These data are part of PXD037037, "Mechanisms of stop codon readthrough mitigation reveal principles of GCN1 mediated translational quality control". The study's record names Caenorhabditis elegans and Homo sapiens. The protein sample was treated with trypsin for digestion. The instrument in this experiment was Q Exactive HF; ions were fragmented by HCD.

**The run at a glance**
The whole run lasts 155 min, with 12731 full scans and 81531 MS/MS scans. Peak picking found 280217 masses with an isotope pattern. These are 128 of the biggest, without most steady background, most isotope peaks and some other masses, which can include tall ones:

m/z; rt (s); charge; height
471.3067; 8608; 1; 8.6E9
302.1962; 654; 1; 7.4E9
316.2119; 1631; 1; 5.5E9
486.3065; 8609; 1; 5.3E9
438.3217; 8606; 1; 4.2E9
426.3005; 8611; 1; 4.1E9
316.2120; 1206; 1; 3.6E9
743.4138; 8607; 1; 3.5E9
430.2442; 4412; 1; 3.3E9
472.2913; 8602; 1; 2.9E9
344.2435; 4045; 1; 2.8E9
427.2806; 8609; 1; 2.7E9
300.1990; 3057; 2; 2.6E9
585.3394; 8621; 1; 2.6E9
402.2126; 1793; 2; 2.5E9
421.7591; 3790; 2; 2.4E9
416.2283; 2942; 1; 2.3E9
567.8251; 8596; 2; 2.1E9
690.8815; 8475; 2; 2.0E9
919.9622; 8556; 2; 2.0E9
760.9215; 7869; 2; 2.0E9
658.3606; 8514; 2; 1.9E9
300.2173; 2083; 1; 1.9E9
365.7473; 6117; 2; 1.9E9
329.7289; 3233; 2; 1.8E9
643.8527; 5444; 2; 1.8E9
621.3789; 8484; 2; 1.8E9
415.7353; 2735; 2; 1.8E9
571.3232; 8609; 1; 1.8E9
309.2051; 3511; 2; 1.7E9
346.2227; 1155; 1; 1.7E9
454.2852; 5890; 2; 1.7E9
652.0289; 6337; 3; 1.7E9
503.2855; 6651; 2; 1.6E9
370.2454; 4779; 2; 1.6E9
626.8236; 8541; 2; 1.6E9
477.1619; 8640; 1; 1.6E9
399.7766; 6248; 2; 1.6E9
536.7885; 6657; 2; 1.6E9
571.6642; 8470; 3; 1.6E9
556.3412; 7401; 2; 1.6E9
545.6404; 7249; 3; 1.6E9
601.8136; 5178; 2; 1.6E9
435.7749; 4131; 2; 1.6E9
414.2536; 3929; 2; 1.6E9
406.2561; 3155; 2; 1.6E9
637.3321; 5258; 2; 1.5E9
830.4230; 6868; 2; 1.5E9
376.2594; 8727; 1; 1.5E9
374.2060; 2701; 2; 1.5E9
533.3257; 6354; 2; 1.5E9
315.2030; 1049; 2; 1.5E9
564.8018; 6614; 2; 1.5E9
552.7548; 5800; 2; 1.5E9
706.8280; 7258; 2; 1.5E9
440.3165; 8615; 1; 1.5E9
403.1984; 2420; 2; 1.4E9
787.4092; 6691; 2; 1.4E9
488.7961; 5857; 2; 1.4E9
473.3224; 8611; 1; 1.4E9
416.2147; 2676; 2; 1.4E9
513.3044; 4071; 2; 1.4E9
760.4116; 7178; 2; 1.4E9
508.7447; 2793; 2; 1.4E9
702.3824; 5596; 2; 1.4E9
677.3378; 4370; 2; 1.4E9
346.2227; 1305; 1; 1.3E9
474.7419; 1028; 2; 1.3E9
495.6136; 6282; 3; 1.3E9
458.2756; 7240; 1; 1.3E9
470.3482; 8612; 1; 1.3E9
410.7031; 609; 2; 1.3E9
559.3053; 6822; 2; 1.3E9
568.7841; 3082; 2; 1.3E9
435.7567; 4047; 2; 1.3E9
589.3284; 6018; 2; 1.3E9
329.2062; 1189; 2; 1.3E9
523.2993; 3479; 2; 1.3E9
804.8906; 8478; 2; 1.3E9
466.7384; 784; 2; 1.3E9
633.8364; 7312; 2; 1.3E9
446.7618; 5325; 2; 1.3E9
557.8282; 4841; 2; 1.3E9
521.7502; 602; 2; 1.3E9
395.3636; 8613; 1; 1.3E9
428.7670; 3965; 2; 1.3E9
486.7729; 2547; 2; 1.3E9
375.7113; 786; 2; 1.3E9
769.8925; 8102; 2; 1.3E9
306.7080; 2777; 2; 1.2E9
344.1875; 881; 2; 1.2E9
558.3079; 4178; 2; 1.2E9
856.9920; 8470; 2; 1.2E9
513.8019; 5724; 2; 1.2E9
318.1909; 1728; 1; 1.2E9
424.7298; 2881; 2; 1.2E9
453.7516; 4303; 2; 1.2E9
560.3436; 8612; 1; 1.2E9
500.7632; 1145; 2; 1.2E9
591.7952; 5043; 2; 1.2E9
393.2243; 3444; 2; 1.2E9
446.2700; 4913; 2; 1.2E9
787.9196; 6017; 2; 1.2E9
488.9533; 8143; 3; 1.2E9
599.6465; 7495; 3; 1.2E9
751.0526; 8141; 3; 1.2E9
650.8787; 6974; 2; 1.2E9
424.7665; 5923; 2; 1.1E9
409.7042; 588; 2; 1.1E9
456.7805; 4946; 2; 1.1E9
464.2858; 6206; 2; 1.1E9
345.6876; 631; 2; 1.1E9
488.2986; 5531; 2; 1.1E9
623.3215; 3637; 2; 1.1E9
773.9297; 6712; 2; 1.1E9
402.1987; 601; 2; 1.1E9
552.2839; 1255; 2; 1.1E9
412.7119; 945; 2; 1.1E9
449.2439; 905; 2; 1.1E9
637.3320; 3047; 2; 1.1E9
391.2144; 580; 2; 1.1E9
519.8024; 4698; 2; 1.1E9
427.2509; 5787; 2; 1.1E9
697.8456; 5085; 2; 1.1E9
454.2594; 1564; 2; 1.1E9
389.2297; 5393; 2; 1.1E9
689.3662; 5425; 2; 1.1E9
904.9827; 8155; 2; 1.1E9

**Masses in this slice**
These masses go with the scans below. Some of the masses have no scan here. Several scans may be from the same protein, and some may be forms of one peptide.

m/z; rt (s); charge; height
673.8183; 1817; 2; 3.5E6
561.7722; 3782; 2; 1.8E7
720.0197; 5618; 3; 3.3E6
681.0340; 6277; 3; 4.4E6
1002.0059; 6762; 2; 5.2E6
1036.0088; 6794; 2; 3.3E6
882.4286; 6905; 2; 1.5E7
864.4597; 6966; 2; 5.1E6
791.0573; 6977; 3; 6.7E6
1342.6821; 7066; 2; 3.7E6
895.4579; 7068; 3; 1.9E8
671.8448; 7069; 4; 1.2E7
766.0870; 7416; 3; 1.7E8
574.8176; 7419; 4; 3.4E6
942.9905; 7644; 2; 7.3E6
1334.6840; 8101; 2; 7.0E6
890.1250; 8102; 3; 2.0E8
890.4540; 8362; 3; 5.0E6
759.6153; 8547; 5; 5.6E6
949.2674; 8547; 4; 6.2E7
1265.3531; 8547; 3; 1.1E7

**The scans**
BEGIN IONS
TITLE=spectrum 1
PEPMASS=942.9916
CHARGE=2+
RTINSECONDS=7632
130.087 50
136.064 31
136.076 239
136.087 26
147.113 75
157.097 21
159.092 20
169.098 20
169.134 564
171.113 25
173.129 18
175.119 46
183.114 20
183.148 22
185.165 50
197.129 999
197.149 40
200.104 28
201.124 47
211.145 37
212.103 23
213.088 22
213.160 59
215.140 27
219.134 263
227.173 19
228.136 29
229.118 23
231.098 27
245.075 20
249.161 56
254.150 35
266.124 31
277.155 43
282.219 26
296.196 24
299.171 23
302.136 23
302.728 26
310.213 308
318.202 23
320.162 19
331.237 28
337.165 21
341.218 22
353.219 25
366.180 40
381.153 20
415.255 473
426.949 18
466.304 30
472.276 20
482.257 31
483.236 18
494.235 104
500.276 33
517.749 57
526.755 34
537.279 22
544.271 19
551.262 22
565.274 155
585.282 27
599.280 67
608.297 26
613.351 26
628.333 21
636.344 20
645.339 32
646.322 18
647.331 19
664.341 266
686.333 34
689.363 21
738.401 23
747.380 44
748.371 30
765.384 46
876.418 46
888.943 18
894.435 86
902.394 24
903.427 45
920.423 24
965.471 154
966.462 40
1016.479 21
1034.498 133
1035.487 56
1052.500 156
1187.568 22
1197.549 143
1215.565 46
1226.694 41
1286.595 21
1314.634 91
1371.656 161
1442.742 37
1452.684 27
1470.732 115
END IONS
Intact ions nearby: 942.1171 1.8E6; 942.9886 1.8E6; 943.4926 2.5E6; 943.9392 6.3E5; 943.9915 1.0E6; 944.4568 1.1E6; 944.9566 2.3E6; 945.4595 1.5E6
Assigned peaks: 197.129 int VP | 169.134 int VP-CO | 415.255 y4 | 310.213 int PVI | 664.341 b6 | 219.134 y2 | 136.076 Y immonium | 1371.656 b13 | 1052.500 b10 | 565.274 b5 | 965.471 b9 | 1197.549 b11-H2O | 1034.498 b10-H2O | 1470.732 b14 | 494.235 b4 | 1314.634 b12 | 894.435 b8 | 599.280 b11-H2O++ | 213.160 int VI | 517.749 b10-H2O++ | 1035.487 b10-NH3 | 185.165 int VI-CO | 201.124 a2 | 1215.565 b11 | 876.418 b8-H2O | 765.384 b7 | 747.380 b7-H2O | 366.180 b3 | 254.150 int GVP | 526.755 b10++ | 686.333 b13++ | 266.124 int HQ | 748.371 b7-NH3 | 200.104 int QA | 231.098 int TE | 353.219 int VGVP | 171.113 int AV | 296.196 int VPV | 302.136 int TEA | 299.171 int QAV | 318.202 y3 | 229.118 b2 | 1187.568 a11 | 213.088 int TE-H2O | 537.279 a5 | 337.165 int HQA | 157.097 int VG | 381.153 int DHQ | 636.344 a6 | 320.162 int YVG | 483.236 b9++ | 646.322 b6-H2O
Top hit: IDHQAVTEASYVGVPVIS
Posterior probability: 0.99

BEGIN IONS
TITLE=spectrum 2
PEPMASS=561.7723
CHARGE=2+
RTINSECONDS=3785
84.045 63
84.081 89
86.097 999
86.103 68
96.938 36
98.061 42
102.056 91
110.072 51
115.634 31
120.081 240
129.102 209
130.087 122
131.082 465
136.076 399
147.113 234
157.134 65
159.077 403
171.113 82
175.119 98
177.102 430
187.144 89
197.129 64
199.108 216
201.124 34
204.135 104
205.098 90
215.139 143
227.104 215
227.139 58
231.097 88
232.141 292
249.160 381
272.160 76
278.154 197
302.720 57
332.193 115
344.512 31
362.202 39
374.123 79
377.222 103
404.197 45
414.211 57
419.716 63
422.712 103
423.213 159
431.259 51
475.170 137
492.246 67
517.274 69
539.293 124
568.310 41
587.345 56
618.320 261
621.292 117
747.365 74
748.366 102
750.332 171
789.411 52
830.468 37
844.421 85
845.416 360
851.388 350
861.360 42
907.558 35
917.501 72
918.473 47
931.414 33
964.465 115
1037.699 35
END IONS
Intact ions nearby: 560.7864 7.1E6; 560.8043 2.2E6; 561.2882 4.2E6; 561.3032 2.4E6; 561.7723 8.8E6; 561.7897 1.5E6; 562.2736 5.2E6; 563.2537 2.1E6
Assigned peaks: 86.097 L/I immonium | 131.082 a2 | 159.077 b2 | 851.388 y7 | 147.113 y1 | 129.102 y1-H2O | 278.154 y2 | 750.332 y6 | 475.170 int TEED | 130.087 y1-NH3 | 621.292 y5 | 964.465 y8 | 377.222 y3 | 102.056 E immonium | 84.081 K-NH3 immonium | 374.123 int EED | 272.160 b3 | 492.246 y4 | 84.045 E-H2O immonium
Top hit: SALTEEDVMK
Posterior probability: 0.99

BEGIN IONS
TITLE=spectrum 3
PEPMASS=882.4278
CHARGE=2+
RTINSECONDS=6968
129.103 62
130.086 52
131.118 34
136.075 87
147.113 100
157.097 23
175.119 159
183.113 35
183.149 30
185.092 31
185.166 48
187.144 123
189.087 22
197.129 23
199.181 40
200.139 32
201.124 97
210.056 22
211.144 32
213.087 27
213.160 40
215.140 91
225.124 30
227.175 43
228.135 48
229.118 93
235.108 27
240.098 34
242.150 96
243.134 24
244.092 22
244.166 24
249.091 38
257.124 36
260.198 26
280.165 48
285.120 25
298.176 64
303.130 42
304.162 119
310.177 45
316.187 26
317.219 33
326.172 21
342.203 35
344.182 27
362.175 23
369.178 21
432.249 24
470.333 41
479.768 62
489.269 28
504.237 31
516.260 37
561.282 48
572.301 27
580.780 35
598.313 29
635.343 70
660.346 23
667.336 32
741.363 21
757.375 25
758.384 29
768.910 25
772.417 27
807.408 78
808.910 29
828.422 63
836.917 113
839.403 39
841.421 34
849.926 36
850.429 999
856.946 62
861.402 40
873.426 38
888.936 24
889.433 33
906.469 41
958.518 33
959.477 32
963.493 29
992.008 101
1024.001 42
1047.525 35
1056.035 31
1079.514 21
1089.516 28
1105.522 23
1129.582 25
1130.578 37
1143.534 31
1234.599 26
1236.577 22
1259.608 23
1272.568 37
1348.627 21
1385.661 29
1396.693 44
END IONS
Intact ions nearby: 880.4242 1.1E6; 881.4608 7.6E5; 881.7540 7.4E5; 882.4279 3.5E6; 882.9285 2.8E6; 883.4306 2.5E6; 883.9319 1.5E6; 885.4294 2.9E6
Assigned peaks: 147.113 y1 | 136.075 Y immonium | 828.422 y6 | 129.103 y1-H2O | 130.086 y1-NH3 | 310.177 y2 | 303.130 b3 | 873.426 p-H2O++ | 959.477 y7 | 572.301 y4 | 1234.599 y9 | 285.120 b3-H2O | 189.087 b2 | 1348.627 y10
Top hit: STNLNFQMQQYVYK
Posterior probability: 0.90
Could also be: M[Oxidation]TLLEEELERAEER, probability 0.05

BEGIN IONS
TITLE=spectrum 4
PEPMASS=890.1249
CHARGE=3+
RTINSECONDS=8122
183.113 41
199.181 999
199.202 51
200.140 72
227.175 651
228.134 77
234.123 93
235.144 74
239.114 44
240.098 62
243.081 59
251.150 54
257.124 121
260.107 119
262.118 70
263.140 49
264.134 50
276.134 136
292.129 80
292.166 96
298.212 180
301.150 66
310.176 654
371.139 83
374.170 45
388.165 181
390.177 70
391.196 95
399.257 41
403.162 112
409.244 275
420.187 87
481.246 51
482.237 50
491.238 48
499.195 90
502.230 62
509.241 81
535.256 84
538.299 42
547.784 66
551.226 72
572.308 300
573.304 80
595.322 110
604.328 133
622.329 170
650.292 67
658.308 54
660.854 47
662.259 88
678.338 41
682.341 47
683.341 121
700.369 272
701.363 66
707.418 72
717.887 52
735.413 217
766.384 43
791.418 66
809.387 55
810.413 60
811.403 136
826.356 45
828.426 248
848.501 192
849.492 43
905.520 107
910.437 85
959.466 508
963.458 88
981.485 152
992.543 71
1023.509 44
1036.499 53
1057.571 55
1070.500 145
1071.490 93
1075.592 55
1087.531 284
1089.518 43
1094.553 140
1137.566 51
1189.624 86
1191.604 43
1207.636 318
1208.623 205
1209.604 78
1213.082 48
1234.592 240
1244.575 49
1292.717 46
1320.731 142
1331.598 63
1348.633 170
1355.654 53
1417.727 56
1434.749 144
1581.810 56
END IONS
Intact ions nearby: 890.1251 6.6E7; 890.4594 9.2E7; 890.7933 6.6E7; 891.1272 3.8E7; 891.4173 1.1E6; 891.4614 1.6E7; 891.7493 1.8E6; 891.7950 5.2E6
Compared with scan 3, this peptide measures about 904.51 Da heavier. Recurring here: that scan's y2, y4, y6, y7, y9 and y10. Moved by the same mass: that scan's b3 to 1207.636 (b12 here).
Assigned peaks: 199.181 a2 | 310.176 y2 | 227.175 b2 | 959.466 y7 | 1207.636 b12 | 572.308 y4 | 1087.531 y8 | 409.244 y3 | 700.369 y5 | 828.426 y6 | 1234.592 y9 | 735.413 b7 | 848.501 b8 | 388.165 int QMQ | 298.212 b3 | 1348.633 y10 | 1070.500 y8-NH3 | 1434.749 b14 | 1320.731 b13 | 811.403 y6-NH3 | 276.134 int FQ | 604.328 b12++ | 683.341 y5-NH3 | 257.124 int QQ | 260.107 int QM | 595.322 b12-H2O++ | 905.520 b9 | 292.166 y2-H2O | 391.196 int QYV | 234.123 int NF-CO | 420.187 int QQY | 1189.624 b12-H2O | 292.129 int QY | 228.134 int NL | 235.144 int YV-CO | 200.140 int NL-CO | 551.226 int MQQY | 707.418 a7 | 992.543 b10 | 390.177 int NFQ | 262.118 int NF | 301.150 int ATQ | 791.418 b15++ | 1331.598 y10-NH3 | 1417.727 b14-NH3 | 1075.592 b11-H2O | 251.150 int HL | 717.887 b14++ | 264.134 int QY-CO | 263.140 int YV | 1213.082 y21-NH3++ | 538.299 b11-H2O++ | 399.257 b4
Top hit: LLATQAHLGSTNLNFQMQQYVYK
Posterior probability: 0.99

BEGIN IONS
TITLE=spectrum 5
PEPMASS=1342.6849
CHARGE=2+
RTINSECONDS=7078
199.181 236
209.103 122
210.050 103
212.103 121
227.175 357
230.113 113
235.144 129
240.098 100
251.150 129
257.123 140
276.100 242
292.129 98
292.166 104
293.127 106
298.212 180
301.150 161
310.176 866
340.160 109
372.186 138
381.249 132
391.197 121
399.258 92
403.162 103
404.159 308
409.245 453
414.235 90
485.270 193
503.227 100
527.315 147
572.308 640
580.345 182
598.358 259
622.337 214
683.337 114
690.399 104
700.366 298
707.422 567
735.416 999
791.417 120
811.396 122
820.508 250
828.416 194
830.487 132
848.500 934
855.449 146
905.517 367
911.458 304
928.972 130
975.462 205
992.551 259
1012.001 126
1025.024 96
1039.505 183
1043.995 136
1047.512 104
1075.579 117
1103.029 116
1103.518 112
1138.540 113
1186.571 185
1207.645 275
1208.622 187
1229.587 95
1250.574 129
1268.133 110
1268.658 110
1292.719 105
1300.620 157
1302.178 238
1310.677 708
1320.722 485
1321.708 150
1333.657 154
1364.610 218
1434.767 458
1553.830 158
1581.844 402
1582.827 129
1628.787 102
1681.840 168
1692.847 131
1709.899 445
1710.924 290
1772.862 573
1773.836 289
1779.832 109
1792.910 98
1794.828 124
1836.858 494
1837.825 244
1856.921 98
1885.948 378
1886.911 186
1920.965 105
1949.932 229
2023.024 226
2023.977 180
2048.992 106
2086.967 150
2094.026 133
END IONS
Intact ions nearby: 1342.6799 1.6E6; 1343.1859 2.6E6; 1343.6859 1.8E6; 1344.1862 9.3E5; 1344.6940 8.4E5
Relative to scan 4, the neutral mass is about 16.00 Da heavier. Recurring here: scan 4's b13, b14, b15++, y2, y3, y4, y5 and y6. Shifted by that mass: scan 4's y7 to 975.462, y8 to 1103.518, y9 to 1250.574, y10 to 1364.610.
Assigned peaks: 735.416 b7 | 848.500 b8 | 310.176 y2 | 1310.677 p-CH4SO++ | 572.308 y4 | 1772.862 y15-CH4SO | 707.422 a7 | 1836.858 y15 | 1320.722 b13 | 1434.767 b14 | 409.245 y3 | 1709.899 b16 | 1581.844 b15 | 1885.948 y16-CH4SO | 905.517 b9 | 227.175 b2 | 404.159 int QM[Oxidation]Q | 911.458 y7-CH4SO | 700.366 y5 | 1207.645 b12 | 598.358 b6 | 992.551 b10 | 820.508 a8 | 276.100 int QM[Oxidation] | 199.181 a2 | 1949.932 y16 | 1364.610 y10 | 975.462 y7 | 828.416 y6 | 580.345 b6-H2O | 298.212 b3 | 301.150 int ATQ | 1333.657 p-H2O++ | 2086.967 y17 | 527.315 b5 | 855.449 b16++ | 257.123 int QQ | 372.186 int ATQA | 1043.995 y17++ | 2094.026 y18-CH4SO | 381.249 b4-H2O | 830.487 b8-H2O | 1692.847 b16-NH3 | 928.972 b17++ | 251.150 int HL | 1250.574 y9 | 1012.001 y17-CH4SO++ | 811.396 y6-NH3 | 209.103 int AH | 391.197 int QYV | 212.103 int TQ-H2O | 791.417 b15++ | 1075.579 b11-H2O | 683.337 y5-NH3 | 1138.540 b20++ | 230.113 int TQ | 1103.518 y8 | 1779.832 y14 | 292.166 y2-H2O | 1856.921 b17 | 292.129 int QY | 1229.587 y21++ | 399.258 b4 | 414.235 int LATQ
Top hit: LLATQAHLGSTNLNFQM[Oxidation]QQYVYK
Posterior probability: 0.99

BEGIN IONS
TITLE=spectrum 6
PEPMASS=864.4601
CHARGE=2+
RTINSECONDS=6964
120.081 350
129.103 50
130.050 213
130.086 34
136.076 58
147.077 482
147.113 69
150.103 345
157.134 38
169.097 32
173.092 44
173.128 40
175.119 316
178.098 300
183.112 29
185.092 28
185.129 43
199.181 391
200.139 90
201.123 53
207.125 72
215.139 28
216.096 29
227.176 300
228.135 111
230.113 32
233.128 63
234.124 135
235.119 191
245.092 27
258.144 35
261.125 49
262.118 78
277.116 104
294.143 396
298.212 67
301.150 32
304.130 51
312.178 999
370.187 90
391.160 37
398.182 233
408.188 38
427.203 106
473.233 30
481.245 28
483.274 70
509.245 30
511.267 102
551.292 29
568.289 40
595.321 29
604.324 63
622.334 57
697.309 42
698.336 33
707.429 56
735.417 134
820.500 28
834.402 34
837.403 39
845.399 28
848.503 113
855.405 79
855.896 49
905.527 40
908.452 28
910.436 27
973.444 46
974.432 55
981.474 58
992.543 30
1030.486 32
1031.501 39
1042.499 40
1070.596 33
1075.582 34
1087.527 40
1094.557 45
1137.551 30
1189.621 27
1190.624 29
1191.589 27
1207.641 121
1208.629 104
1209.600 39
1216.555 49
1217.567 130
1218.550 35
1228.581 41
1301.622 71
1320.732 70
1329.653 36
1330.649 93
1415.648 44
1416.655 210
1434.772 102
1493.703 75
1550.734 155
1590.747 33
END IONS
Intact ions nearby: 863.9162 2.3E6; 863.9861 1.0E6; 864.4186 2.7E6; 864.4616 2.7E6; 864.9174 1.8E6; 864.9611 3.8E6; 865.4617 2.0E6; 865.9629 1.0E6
Compared with scan 4, the neutral mass is about 940.45 Da lighter. Shared peaks include that scan's b7, b8, b9, b10, b12, b12++, b13 and b14. Moved by the same mass: that scan's y9 to 294.143 (y2 here), y10 to 408.188 (y3 here).
Assigned peaks: 147.077 y1 | 294.143 y2 | 199.181 a2 | 120.081 F immonium | 227.176 b2 | 130.050 y1-NH3 | 735.417 b7 | 1207.641 b12 | 848.503 b8 | 277.116 y2-NH3 | 1434.772 b14 | 1320.732 b13 | 298.212 b3 | 604.324 b12++ | 905.527 b9 | 408.188 y3 | 391.160 y3-NH3 | 1329.653 y12 | 258.144 int LGS | 1075.582 b11-H2O | 301.150 int ATQ | 992.543 b10 | 595.321 b12-H2O++ | 1190.624 b12-NH3 | 820.500 a8 | 1189.621 b12-H2O
Top hit: LLATQAHLGSTNLNFQ
Posterior probability: 0.99

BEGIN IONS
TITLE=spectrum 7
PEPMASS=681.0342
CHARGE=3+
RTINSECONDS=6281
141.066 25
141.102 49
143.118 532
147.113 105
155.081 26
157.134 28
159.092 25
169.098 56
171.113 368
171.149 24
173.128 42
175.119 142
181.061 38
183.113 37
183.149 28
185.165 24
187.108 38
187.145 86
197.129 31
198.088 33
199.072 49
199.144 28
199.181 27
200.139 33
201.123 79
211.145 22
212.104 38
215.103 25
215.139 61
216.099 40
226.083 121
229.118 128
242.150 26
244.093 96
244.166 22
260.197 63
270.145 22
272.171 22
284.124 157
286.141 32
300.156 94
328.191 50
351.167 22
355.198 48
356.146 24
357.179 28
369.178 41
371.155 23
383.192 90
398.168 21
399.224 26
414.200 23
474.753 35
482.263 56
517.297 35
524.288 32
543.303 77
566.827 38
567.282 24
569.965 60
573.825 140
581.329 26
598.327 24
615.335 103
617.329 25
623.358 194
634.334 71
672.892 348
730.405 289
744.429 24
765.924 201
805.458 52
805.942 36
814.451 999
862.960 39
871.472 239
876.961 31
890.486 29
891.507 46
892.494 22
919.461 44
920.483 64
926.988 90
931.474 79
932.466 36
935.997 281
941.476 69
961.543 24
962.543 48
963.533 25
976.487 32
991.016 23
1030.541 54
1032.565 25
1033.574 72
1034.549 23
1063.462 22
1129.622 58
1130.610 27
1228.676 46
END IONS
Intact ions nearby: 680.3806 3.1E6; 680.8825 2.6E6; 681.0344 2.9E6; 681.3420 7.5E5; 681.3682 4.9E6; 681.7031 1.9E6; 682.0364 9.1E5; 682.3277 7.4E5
Assigned peaks: 814.451 y15++ | 143.118 a2 | 171.113 b2 | 672.892 y12++ | 730.405 y13++ | 935.997 y17++ | 871.472 y16++ | 765.924 y14++ | 623.358 y11++ | 284.124 int PAD | 175.119 y1 | 573.825 y10++ | 229.118 int VE | 226.083 int EN-H2O | 244.093 int EN | 300.156 b3 | 926.988 y17-H2O++ | 383.192 int PADV | 931.474 y8-NH3 | 201.123 int VE-CO | 634.334 y5 | 1129.622 y10-NH3 | 169.098 int PA | 482.263 int PADVV | 1030.541 y9-NH3 | 141.102 int PA-CO | 1228.676 y11-NH3 | 216.099 int EN-CO | 862.960 y16-NH3++ | 187.108 int VS | 212.104 int NP | 805.942 y15-NH3++ | 474.753 y8++ | 286.141 int ADV | 524.288 y9++ | 199.144 int VV | 581.329 int PADVVV | 215.103 int DV | 171.149 int VV-CO | 414.200 b4 | 398.168 int NPAD
Top hit: AVENPADVVVVSARPYAQR
Posterior probability: 0.99

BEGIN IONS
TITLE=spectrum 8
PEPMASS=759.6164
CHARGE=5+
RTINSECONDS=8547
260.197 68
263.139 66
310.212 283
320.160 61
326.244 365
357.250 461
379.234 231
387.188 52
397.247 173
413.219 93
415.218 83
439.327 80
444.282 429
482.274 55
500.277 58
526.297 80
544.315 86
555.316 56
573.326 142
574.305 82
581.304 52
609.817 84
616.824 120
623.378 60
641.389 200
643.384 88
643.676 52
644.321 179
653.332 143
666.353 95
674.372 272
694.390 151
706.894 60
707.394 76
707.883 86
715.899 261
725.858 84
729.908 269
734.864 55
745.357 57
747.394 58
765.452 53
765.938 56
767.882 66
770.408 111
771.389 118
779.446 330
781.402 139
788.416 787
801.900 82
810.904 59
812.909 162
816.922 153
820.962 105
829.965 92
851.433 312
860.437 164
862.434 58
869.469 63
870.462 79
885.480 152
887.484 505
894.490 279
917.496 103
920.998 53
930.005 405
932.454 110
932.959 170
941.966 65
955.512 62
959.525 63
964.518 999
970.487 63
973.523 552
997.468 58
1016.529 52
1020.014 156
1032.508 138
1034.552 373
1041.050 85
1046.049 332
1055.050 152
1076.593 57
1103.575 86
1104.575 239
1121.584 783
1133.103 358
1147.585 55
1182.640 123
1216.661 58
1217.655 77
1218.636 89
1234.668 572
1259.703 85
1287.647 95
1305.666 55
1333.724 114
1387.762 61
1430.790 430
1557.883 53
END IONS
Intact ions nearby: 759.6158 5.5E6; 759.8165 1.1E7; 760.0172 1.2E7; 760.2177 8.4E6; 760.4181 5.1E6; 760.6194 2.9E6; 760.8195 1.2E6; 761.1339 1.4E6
Assigned peaks: 964.518 b18-H2O++ | 788.416 y7 | 1121.584 y10 | 1234.668 y11 | 973.523 b18++ | 887.484 y8 | 357.250 y3 | 1430.790 y13 | 444.282 y4 | 930.005 b17++ | 1034.552 y9 | 326.244 b3 | 1133.103 b21++ | 1046.049 b19-H2O++ | 779.446 b14++ | 310.212 int PVI | 894.490 b16++ | 674.372 y6 | 729.908 b13++ | 715.899 y13++ | 1104.575 b20++ | 641.389 b6 | 397.247 int PVIS | 885.480 b16-H2O++ | 1055.050 b19++ | 694.390 b12++ | 573.326 y5 | 1182.640 b22++ | 771.389 y7-NH3 | 1333.724 y12 | 770.408 y7-H2O | 820.962 b15-H2O++ | 829.965 b15++ | 643.384 int PVISFV | 1103.575 y10-H2O | 544.315 int PVISF | 1259.703 b11 | 415.218 int VISD | 439.327 b4 | 870.462 y8-NH3 | 1217.655 y11-NH3 | 707.394 y13-H2O++ M+1 | 260.197 y2 | 263.139 int YV | 869.469 y8-H2O | 959.525 y18-H2O++ | 320.160 int YVG | 1387.762 b12 | 623.378 b6-H2O | 706.894 y13-H2O++ | 747.394 int PRIDHQ | 1216.661 b34+++ | 555.316 y5-H2O | 482.274 int DPRI | 1557.883 b14 | 920.998 b17-H2O++
Top hit: LLVISDPRIDHQAVTEASYVGVPVISFVNTESPLK
Posterior probability: 0.99

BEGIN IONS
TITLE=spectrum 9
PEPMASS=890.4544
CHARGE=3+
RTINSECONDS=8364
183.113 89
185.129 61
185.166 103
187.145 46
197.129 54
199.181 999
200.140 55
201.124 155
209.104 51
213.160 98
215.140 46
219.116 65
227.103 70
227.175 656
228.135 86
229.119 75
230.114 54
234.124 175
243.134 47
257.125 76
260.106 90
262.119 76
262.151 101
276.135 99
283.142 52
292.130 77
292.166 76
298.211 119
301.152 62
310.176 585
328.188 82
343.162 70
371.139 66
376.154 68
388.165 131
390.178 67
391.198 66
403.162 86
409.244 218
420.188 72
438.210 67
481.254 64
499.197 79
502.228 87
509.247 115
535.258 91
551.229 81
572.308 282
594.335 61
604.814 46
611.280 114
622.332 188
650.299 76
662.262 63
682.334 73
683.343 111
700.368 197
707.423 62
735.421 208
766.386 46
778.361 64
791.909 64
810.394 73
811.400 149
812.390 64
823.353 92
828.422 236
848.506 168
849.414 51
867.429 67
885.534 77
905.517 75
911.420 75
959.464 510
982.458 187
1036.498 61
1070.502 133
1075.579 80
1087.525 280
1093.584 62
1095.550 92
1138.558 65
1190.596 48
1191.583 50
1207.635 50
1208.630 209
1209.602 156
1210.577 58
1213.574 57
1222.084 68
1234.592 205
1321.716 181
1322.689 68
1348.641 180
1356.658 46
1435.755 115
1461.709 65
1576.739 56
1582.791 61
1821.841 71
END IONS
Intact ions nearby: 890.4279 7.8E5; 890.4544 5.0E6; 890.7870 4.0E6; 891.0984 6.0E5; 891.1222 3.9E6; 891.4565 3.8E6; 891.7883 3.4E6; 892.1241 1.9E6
Compared with scan 4, this peptide measures about 0.99 Da heavier. Shared peaks include that scan's y3, y4, y5, y6, y7, y8, y9 and y10. Shifted by that mass, divided by the ion's charge: that scan's b12 to 1208.630, b12++ to 604.814, b13 to 1321.716, b14 to 1435.755, b15++ to 791.909.
Assigned peaks: 199.181 a2 | 227.175 b2 | 310.176 y2 | 959.464 y7 | 572.308 y4 | 1087.525 y8 | 828.422 y6 | 409.244 y3 | 1208.630 b12 | 735.421 b7 | 1234.592 y9 | 700.368 y5 | 1321.716 b13 | 1348.641 y10 | 234.124 int NF-CO | 848.506 b8 | 201.124 int N[Deamidated]L-CO | 811.400 y6-NH3 | 1070.502 y8-NH3 | 388.165 int QMQ | 298.211 b3 | 1435.755 b14 | 683.343 y5-NH3 | 276.135 int FQ | 260.106 int QM | 228.135 int LN | 551.229 int MQQY | 1075.579 b11-H2O | 292.130 int QY | 292.166 y2-H2O | 257.125 int QQ | 262.119 int NF | 911.420 y15++ | 229.119 int N[Deamidated]L | 905.517 b9 | 420.188 int QQY | 1821.841 y15 | 343.162 int N[Deamidated]LN | 1222.084 y21++ | 390.178 int NFQ | 438.210 int TQAH | 391.198 int QYV | 1461.709 y11 | 791.909 b15++ | 1093.584 b11 | 301.152 int ATQ | 707.423 a7 | 185.129 int LA | 1036.498 y17++ | 1582.791 b15 | 1213.574 y21-NH3++ | 1576.739 y12 | 200.140 int LN-CO | 230.114 int TQ | 283.142 int ATQ-H2O | 209.104 int AH | 1191.583 b12-NH3 | 1190.596 b12-H2O | 604.814 b12++
Top hit: LLATQAHLGSTN[Deamidated]LNFQMQQYVYK
Posterior probability: 0.99

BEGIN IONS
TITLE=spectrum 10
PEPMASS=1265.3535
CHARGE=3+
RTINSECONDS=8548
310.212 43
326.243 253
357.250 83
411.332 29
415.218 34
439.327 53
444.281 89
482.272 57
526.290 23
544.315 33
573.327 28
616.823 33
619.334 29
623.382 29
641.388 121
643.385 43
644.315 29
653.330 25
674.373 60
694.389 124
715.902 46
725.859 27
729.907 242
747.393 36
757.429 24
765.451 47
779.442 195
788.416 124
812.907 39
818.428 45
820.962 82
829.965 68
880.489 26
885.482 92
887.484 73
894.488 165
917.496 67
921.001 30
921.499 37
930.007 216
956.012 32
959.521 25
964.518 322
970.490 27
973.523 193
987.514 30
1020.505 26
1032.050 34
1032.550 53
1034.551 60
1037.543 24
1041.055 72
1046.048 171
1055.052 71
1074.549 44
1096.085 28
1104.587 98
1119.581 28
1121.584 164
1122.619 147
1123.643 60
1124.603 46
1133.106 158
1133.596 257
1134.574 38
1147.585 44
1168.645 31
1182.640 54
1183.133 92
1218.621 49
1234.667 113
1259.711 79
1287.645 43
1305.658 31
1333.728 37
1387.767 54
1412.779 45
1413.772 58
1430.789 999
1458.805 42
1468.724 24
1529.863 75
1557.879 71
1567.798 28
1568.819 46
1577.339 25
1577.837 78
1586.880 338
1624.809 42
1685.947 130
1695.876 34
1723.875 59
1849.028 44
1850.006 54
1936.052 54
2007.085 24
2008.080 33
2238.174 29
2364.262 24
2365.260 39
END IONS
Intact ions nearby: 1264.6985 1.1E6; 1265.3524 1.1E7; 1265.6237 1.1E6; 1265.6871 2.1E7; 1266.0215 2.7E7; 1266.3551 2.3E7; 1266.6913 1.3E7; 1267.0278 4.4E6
The same neutral mass as scan 8, at another charge and at about the same time. Shared peaks include scan 8's y7, y8, y9, y10, y11, y12, y13 and y13++.
Assigned peaks: 1430.789 y13 | 1586.880 y15 | 964.518 b18-H2O++ | 326.243 b3 | 729.907 b13++ | 930.007 b17++ | 779.442 b14++ | 973.523 b18++ | 1046.048 b19-H2O++ | 894.488 b16++ | 1121.584 y10 | 1133.106 b21++ | 1685.947 y16 | 788.416 y7 | 694.389 b12++ | 641.388 b6 | 1234.667 y11 | 1104.587 b20++ | 885.482 b16-H2O++ | 1183.133 b22++ M+1 | 444.281 y4 | 357.250 y3 | 820.962 b15-H2O++ | 1259.711 b11 | 1577.837 y29++ M+1 | 1529.863 y14 | 887.484 y8 | 1055.052 b19++ | 1557.879 b14 | 829.965 b15++ | 674.373 y6 | 1034.551 y9 | 1413.772 y13-NH3 | 482.272 int DPRI | 1182.640 b22++ | 1936.052 y18 | 1387.767 b12 | 439.327 b4 | 715.902 y13++ | 1568.819 y29-NH3++ | 1412.779 y13-H2O | 1849.028 y17 | 643.385 int PVISFV | 310.212 int PVI | 1458.805 b13 | 2365.260 b22 M+1 | 1333.728 y12 | 921.499 b17-NH3++ | 747.393 int PRIDHQ | 415.218 int VISD | 2008.080 y19 M+1 | 544.315 int PVISF | 921.001 b17-H2O++ | 619.334 int PRIDH | 623.382 b6-H2O | 411.332 a4 | 1096.085 b20-NH3++ | 573.327 y5 | 959.521 y18-H2O++ | 1577.339 y29++ | 2007.085 y19 | 2364.262 b22
Top hit: LLVISDPRIDHQAVTEASYVGVPVISFVNTESPLK
Posterior probability: 0.99

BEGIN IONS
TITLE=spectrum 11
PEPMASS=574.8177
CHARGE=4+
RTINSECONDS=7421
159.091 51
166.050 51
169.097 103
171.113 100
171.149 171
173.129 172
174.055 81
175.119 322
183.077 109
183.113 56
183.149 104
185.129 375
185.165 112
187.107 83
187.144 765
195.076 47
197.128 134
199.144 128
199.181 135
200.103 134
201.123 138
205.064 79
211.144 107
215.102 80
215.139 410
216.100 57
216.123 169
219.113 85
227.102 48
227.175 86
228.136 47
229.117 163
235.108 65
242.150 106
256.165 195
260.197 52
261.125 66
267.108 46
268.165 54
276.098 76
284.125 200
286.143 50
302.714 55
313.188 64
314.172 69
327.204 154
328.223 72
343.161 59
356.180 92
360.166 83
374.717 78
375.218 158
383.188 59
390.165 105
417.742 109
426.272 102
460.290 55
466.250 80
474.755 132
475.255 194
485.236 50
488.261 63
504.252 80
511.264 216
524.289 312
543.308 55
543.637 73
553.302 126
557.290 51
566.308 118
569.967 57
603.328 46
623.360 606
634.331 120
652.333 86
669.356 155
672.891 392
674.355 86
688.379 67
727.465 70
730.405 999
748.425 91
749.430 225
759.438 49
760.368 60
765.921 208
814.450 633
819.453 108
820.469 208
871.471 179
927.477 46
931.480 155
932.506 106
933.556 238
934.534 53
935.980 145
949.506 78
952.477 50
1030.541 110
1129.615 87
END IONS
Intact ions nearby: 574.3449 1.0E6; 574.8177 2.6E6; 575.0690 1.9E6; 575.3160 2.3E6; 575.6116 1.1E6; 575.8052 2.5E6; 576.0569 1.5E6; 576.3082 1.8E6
Relative to scan 7, the neutral mass is about 255.16 Da heavier. Shared peaks include scan 7's y8++, y9++, y11++, y12++, y13++, y14++, y15++ and y16++. Moved by the same mass: scan 7's b2 to 426.272 (b5 here), b4 to 669.356 (b7 here).
Assigned peaks: 730.405 y13++ | 814.450 y15++ | 623.360 y11++ | 672.891 y12++ | 185.129 b2 | 175.119 y1 | 524.289 y9++ | 765.921 y14++ | 284.125 int PAD | 256.165 b3 | 871.471 y16++ | 171.149 int VV-CO | 229.117 int VE | 931.480 y8-NH3 | 669.356 b7 | 327.204 b4 | 201.123 int VE-CO | 200.103 int AQ | 474.755 y8++ | 199.144 int VV | 634.331 y5 | 1030.541 y9-NH3 | 242.150 int AAV | 169.097 int PA | 426.272 b5 | 171.113 int AV | 1129.615 y10-NH3 | 652.333 b7-NH3 | 187.107 int VS | 215.102 int DV | 314.172 int DVV | 261.125 int PY | 235.108 int YA | 488.261 int ARPY | 343.161 int VEN | 543.308 y15+++ | 286.143 int ADV | 952.477 b10 | 927.477 y17-NH3++
Top hit: AIAAVENPADVVVVSARPYAQR
Posterior probability: 0.99

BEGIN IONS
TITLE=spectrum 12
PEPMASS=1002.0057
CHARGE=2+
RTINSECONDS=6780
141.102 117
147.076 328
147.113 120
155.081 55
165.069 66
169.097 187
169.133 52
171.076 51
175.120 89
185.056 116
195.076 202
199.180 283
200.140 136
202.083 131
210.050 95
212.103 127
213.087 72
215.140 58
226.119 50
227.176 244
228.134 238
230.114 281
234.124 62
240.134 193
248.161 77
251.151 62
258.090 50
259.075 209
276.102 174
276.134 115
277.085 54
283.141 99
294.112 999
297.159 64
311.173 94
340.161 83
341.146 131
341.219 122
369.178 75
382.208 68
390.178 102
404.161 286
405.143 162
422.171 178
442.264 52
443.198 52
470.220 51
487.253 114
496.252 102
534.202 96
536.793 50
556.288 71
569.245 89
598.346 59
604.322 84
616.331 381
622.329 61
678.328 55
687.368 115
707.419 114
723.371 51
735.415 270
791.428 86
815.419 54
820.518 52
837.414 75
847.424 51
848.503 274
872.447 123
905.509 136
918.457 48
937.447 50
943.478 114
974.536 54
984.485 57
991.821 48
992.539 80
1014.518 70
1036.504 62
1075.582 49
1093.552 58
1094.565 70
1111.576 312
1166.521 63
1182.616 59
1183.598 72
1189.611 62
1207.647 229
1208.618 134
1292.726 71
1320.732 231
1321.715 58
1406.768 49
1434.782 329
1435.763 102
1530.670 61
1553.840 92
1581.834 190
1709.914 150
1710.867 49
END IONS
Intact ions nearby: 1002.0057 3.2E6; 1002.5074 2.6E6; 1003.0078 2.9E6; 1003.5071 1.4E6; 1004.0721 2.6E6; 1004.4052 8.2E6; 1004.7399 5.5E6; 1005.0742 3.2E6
Relative to scan 5, the neutral mass is about 681.36 Da lighter. The peaks in common include scan 5's b9, b10, b12, b13, b14, b15, b15++ and b16. Shifted by that mass: scan 5's y7 to 294.112 (y2 here).
Assigned peaks: 294.112 y2 | 1434.782 b14 | 147.076 y1 | 404.161 y3-H2O | 199.180 a2 | 230.114 y2-CH4SO | 848.503 b8 | 735.415 b7 | 227.176 b2 | 1320.732 b13 | 1207.647 b12 | 1581.834 b15 | 422.171 y3 | 276.102 y2-H2O | 405.143 y3-NH3 | 1709.914 b16 | 905.509 b9 | 707.419 a7 | 390.178 int NFQ | 1553.840 a15 | 569.245 y4 | 791.428 b15++ | 604.322 b12++ | 992.539 b10 | 1292.726 a13 | 1189.611 b12-H2O | 598.346 b6 | 277.085 y2-NH3 | 974.536 b10-H2O | 1406.768 a14 | 1075.582 b11-H2O
Top hit: LLATQAHLGSTNLNFQM[Oxidation]Q
Posterior probability: 0.99

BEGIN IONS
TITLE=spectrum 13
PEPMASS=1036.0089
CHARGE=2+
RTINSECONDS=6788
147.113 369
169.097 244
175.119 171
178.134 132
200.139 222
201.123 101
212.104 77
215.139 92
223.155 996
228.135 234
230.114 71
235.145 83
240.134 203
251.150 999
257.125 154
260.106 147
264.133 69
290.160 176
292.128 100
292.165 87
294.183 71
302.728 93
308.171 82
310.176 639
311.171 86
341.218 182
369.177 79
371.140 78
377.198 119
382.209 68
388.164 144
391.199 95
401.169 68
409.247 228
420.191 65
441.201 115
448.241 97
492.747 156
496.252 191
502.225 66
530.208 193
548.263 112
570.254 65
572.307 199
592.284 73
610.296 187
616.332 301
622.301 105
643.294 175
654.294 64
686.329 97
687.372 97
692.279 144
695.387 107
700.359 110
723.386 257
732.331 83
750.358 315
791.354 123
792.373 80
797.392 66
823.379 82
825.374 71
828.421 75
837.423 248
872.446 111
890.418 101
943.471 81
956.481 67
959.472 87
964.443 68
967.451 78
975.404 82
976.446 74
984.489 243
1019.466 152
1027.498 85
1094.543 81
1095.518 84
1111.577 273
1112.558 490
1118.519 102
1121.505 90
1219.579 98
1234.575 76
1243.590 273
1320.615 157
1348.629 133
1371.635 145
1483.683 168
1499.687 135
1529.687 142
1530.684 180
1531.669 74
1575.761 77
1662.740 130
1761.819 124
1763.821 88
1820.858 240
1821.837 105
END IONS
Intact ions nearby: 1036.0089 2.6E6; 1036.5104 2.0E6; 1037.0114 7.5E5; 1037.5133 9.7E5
Relative to scan 3, this peptide measures about 307.16 Da heavier. Shared peaks include scan 3's y1, y2, y4, y6, y7, y9 and y10. Moved by the same mass: scan 3's b2 to 496.252 (b5 here), b3 to 610.296 (b6 here).
Assigned peaks: 251.150 b2 | 223.155 a2 | 310.176 y2 | 1112.558 b10 | 147.113 y1 | 750.358 b13++ | 1243.590 b11 | 723.386 b7 | 837.423 b8 | 984.489 b9 | 1820.858 y15 | 228.135 int NL | 409.247 y3 | 200.139 int NL-CO | 572.307 y4 | 496.252 b5 | 610.296 b6 | 290.160 b3-H2O | 492.747 b9++ | 257.125 int QQ | 260.106 int QM | 1371.635 b12 | 388.164 int QMQ | 1499.687 b13 | 1348.629 y10 | 1662.740 b14 | 1761.819 b15 | 377.198 b4-H2O | 548.263 b10-NH3++ | 700.359 y5 | 695.387 a7 | 622.301 b11++ | 292.128 int QY | 686.329 b12++ | 391.199 int QYV | 1763.821 y14 | 292.165 y2-H2O | 959.472 y7 | 1027.498 p-NH3++ | 1095.518 b10-NH3 | 823.379 b14-NH3++ | 308.171 b3 | 1094.543 b10-H2O | 967.451 b9-NH3 | 1575.761 y12 | 1234.575 y9 | 828.421 y6 | 592.284 b6-H2O | 264.133 int QY-CO | 420.191 int QQY
Top hit: HLGSTNLNFQMQQYVYK
Posterior probability: 0.99

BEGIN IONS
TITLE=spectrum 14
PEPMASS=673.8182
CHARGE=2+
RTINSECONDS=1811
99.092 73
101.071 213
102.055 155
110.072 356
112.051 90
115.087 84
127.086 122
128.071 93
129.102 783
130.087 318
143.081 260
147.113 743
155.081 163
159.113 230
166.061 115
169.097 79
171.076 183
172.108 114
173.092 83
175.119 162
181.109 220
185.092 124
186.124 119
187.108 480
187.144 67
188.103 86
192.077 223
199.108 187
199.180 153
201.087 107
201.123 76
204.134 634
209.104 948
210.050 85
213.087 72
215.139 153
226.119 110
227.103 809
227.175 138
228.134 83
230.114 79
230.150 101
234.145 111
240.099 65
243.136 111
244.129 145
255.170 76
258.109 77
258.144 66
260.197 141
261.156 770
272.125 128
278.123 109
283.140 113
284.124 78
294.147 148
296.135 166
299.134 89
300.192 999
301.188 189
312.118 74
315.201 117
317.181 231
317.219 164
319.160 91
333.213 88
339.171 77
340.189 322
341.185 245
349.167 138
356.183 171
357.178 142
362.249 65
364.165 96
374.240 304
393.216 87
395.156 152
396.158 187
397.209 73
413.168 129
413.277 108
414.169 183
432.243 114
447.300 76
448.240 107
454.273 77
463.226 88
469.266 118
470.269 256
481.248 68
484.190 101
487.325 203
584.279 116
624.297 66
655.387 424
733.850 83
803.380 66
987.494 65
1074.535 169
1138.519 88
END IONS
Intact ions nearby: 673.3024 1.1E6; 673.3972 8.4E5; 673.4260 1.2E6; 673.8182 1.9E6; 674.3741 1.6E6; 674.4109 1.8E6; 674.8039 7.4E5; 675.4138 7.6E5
Assigned peaks: 209.104 b2 | 129.102 y1-H2O | 147.113 y1 | 110.072 H immonium | 130.087 y1-NH3 | 181.109 a2 | 1074.535 y10-CH4SO | 296.135 b3 | 102.055 E immonium | 294.147 y2 | 349.167 b4-H2O | 278.123 b3-H2O | 230.150 y2-CH4SO | 1138.519 y10 | 393.216 y3 | 803.380 y7-CH4SO | 987.494 y9-CH4SO
Top hit: AHSALTEEDVM[Oxidation]K
Posterior probability: 0.60
Could also be: something unlisted, probability 0.40

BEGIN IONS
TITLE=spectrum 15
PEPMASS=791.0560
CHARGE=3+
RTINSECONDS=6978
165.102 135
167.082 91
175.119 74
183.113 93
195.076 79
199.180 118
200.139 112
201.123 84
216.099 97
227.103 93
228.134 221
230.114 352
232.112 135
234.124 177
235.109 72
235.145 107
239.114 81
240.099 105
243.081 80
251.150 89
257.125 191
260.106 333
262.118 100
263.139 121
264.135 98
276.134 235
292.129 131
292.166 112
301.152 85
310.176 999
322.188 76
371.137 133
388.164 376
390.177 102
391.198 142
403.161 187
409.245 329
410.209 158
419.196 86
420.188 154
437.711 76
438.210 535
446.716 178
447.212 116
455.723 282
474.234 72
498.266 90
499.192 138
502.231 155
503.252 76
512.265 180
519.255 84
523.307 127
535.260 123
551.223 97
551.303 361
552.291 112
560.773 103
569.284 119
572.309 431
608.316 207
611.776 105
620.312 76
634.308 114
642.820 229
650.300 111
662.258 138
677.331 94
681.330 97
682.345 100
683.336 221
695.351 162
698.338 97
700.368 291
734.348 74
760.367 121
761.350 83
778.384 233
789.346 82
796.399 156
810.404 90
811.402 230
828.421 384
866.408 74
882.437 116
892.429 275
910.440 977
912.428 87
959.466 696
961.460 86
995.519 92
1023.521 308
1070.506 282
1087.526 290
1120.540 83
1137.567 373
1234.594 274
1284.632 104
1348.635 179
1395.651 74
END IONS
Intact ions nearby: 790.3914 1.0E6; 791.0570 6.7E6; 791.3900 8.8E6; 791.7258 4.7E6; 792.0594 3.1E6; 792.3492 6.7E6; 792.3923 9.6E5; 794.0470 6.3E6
Against scan 4, this peptide measures about 297.21 Da lighter. The peaks in common include that scan's y3, y4, y5, y6, y7, y8, y9 and y10. Moved by the same mass, divided by the ion's charge: that scan's b7 to 438.210 (b4 here), b9 to 608.316 (b6 here), b10 to 695.351 (b7 here), b12 to 910.440 (b9 here), b12++ to 455.723 (b9++ here).
Assigned peaks: 310.176 y2 | 910.440 b9 | 959.466 y7 | 438.210 b4 | 572.309 y4 | 828.421 y6 | 388.164 int QMQ | 1137.567 b11 | 230.114 b2 | 260.106 int QM | 409.245 y3 | 1023.521 b10 | 700.368 y5 | 1087.526 y8 | 1070.506 y8-NH3 | 455.723 b9++ | 892.429 b9-H2O | 1234.594 y9 | 276.134 int FQ | 778.384 b8-H2O | 811.402 y6-NH3 | 642.820 b12++ | 228.134 int NL | 683.336 y5-NH3 | 608.316 b6 | 257.125 int QQ | 512.265 b10++ | 1348.635 y10 | 446.716 b9-H2O++ | 234.124 int NF-CO | 695.351 b7 | 796.399 b8 | 420.188 int QQY | 391.198 int QYV | 232.112 int QM-CO | 292.129 int QY | 263.139 int YV | 569.284 b11++ | 447.212 b9-NH3++ | 634.308 b12-NH3++ | 292.166 y2-H2O | 200.139 int NL-CO | 235.145 int YV-CO | 1284.632 b12 | 560.773 b11-NH3++ | 390.177 int NFQ | 262.118 int NF | 264.135 int QY-CO | 698.338 b13-NH3++ | 216.099 int TN | 677.331 b7-H2O | 251.150 int HL | 301.152 b3 | 519.255 int QQYV | 1120.540 b11-NH3 | 322.188 int AHL
Top hit: TQAHLGSTNLNFQMQQYVYK
Posterior probability: 0.99

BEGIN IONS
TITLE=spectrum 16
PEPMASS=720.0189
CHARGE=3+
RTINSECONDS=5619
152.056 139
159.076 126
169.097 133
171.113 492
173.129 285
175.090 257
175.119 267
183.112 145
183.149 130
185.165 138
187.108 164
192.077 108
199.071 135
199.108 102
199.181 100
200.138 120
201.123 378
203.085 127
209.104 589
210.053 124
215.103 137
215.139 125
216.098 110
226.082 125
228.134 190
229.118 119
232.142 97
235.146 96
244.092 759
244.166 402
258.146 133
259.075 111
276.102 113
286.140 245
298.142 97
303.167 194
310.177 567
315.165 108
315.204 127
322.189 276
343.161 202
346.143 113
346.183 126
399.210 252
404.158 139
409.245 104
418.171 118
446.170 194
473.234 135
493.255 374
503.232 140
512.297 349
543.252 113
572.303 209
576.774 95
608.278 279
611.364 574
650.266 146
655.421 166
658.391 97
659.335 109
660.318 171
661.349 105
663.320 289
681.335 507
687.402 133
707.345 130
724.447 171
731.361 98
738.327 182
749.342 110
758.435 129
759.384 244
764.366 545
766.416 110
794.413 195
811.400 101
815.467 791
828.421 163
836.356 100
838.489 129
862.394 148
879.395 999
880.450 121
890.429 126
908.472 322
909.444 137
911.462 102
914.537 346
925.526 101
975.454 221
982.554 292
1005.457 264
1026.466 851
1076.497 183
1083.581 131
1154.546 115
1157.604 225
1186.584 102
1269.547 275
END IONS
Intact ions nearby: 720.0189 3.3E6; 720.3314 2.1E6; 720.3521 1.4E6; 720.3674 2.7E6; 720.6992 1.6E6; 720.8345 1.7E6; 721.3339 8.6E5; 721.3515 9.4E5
Relative to scan 5, this peptide measures about 526.32 Da lighter. Recurring here: scan 5's y2, y3, y4, y6 and y7. Moved by the same mass: that scan's b8 to 322.189 (b3 here), b12 to 681.335 (b7 here), b13 to 794.413 (b8 here).
Assigned peaks: 209.104 b2 | 310.177 y2 | 681.335 b7 | 908.472 b9 | 663.320 b7-H2O | 322.189 b3 | 975.454 y7 | 572.303 y4 | 794.413 b8 | 828.421 y6 | 890.429 y14++ | 409.245 y3 | 1186.584 y9-CH4SO | 911.462 y7-CH4SO | 811.400 y6-NH3
Top hit: AHLGSTNLNFQM[Oxidation]QQYVYK
Posterior probability: 0.99

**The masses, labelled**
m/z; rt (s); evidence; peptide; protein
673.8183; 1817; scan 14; AHSALTEEDVM[Oxidation]K (uncertain); rps-0, if the peptide is right
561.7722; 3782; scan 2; SALTEEDVMK; rps-0
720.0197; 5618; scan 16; AHLGSTNLNFQM[Oxidation]QQYVYK; rps-0
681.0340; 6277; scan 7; AVENPADVVVVSARPYAQR; rps-0
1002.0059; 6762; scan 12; LLATQAHLGSTNLNFQM[Oxidation]Q; rps-0
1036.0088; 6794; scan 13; HLGSTNLNFQMQQYVYK; rps-0
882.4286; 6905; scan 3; STNLNFQMQQYVYK; rps-0
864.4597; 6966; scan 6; LLATQAHLGSTNLNFQ; rps-0
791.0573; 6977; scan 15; TQAHLGSTNLNFQMQQYVYK; rps-0
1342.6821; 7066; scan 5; LLATQAHLGSTNLNFQM[Oxidation]QQYVYK; rps-0
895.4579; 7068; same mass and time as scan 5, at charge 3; LLATQAHLGSTNLNFQM[Oxidation]QQYVYK; rps-0
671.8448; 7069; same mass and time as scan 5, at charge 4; LLATQAHLGSTNLNFQM[Oxidation]QQYVYK; rps-0
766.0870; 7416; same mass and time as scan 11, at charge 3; AIAAVENPADVVVVSARPYAQR; rps-0
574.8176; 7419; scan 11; AIAAVENPADVVVVSARPYAQR; rps-0
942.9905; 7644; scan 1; IDHQAVTEASYVGVPVIS; rps-0
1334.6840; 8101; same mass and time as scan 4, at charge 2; LLATQAHLGSTNLNFQMQQYVYK; rps-0
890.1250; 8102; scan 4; LLATQAHLGSTNLNFQMQQYVYK; rps-0
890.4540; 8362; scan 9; LLATQAHLGSTN[Deamidated]LNFQMQQYVYK; rps-0
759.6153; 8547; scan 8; LLVISDPRIDHQAVTEASYVGVPVISFVNTESPLK; rps-0
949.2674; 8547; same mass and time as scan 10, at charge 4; LLVISDPRIDHQAVTEASYVGVPVISFVNTESPLK; rps-0
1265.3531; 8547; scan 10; LLVISDPRIDHQAVTEASYVGVPVISFVNTESPLK; rps-0

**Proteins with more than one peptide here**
- Scans 1, 2, 3, 4, 5, 6, 7, 8, 9, 10, 11, 12, 13, 15 and 16: 12 peptides of Small ribosomal subunit protein uS2 (rps-0, P46769). These scans cover residues 8-40, 64-85 and 121-155 of its 276 residues. Scan 14 may belong here too.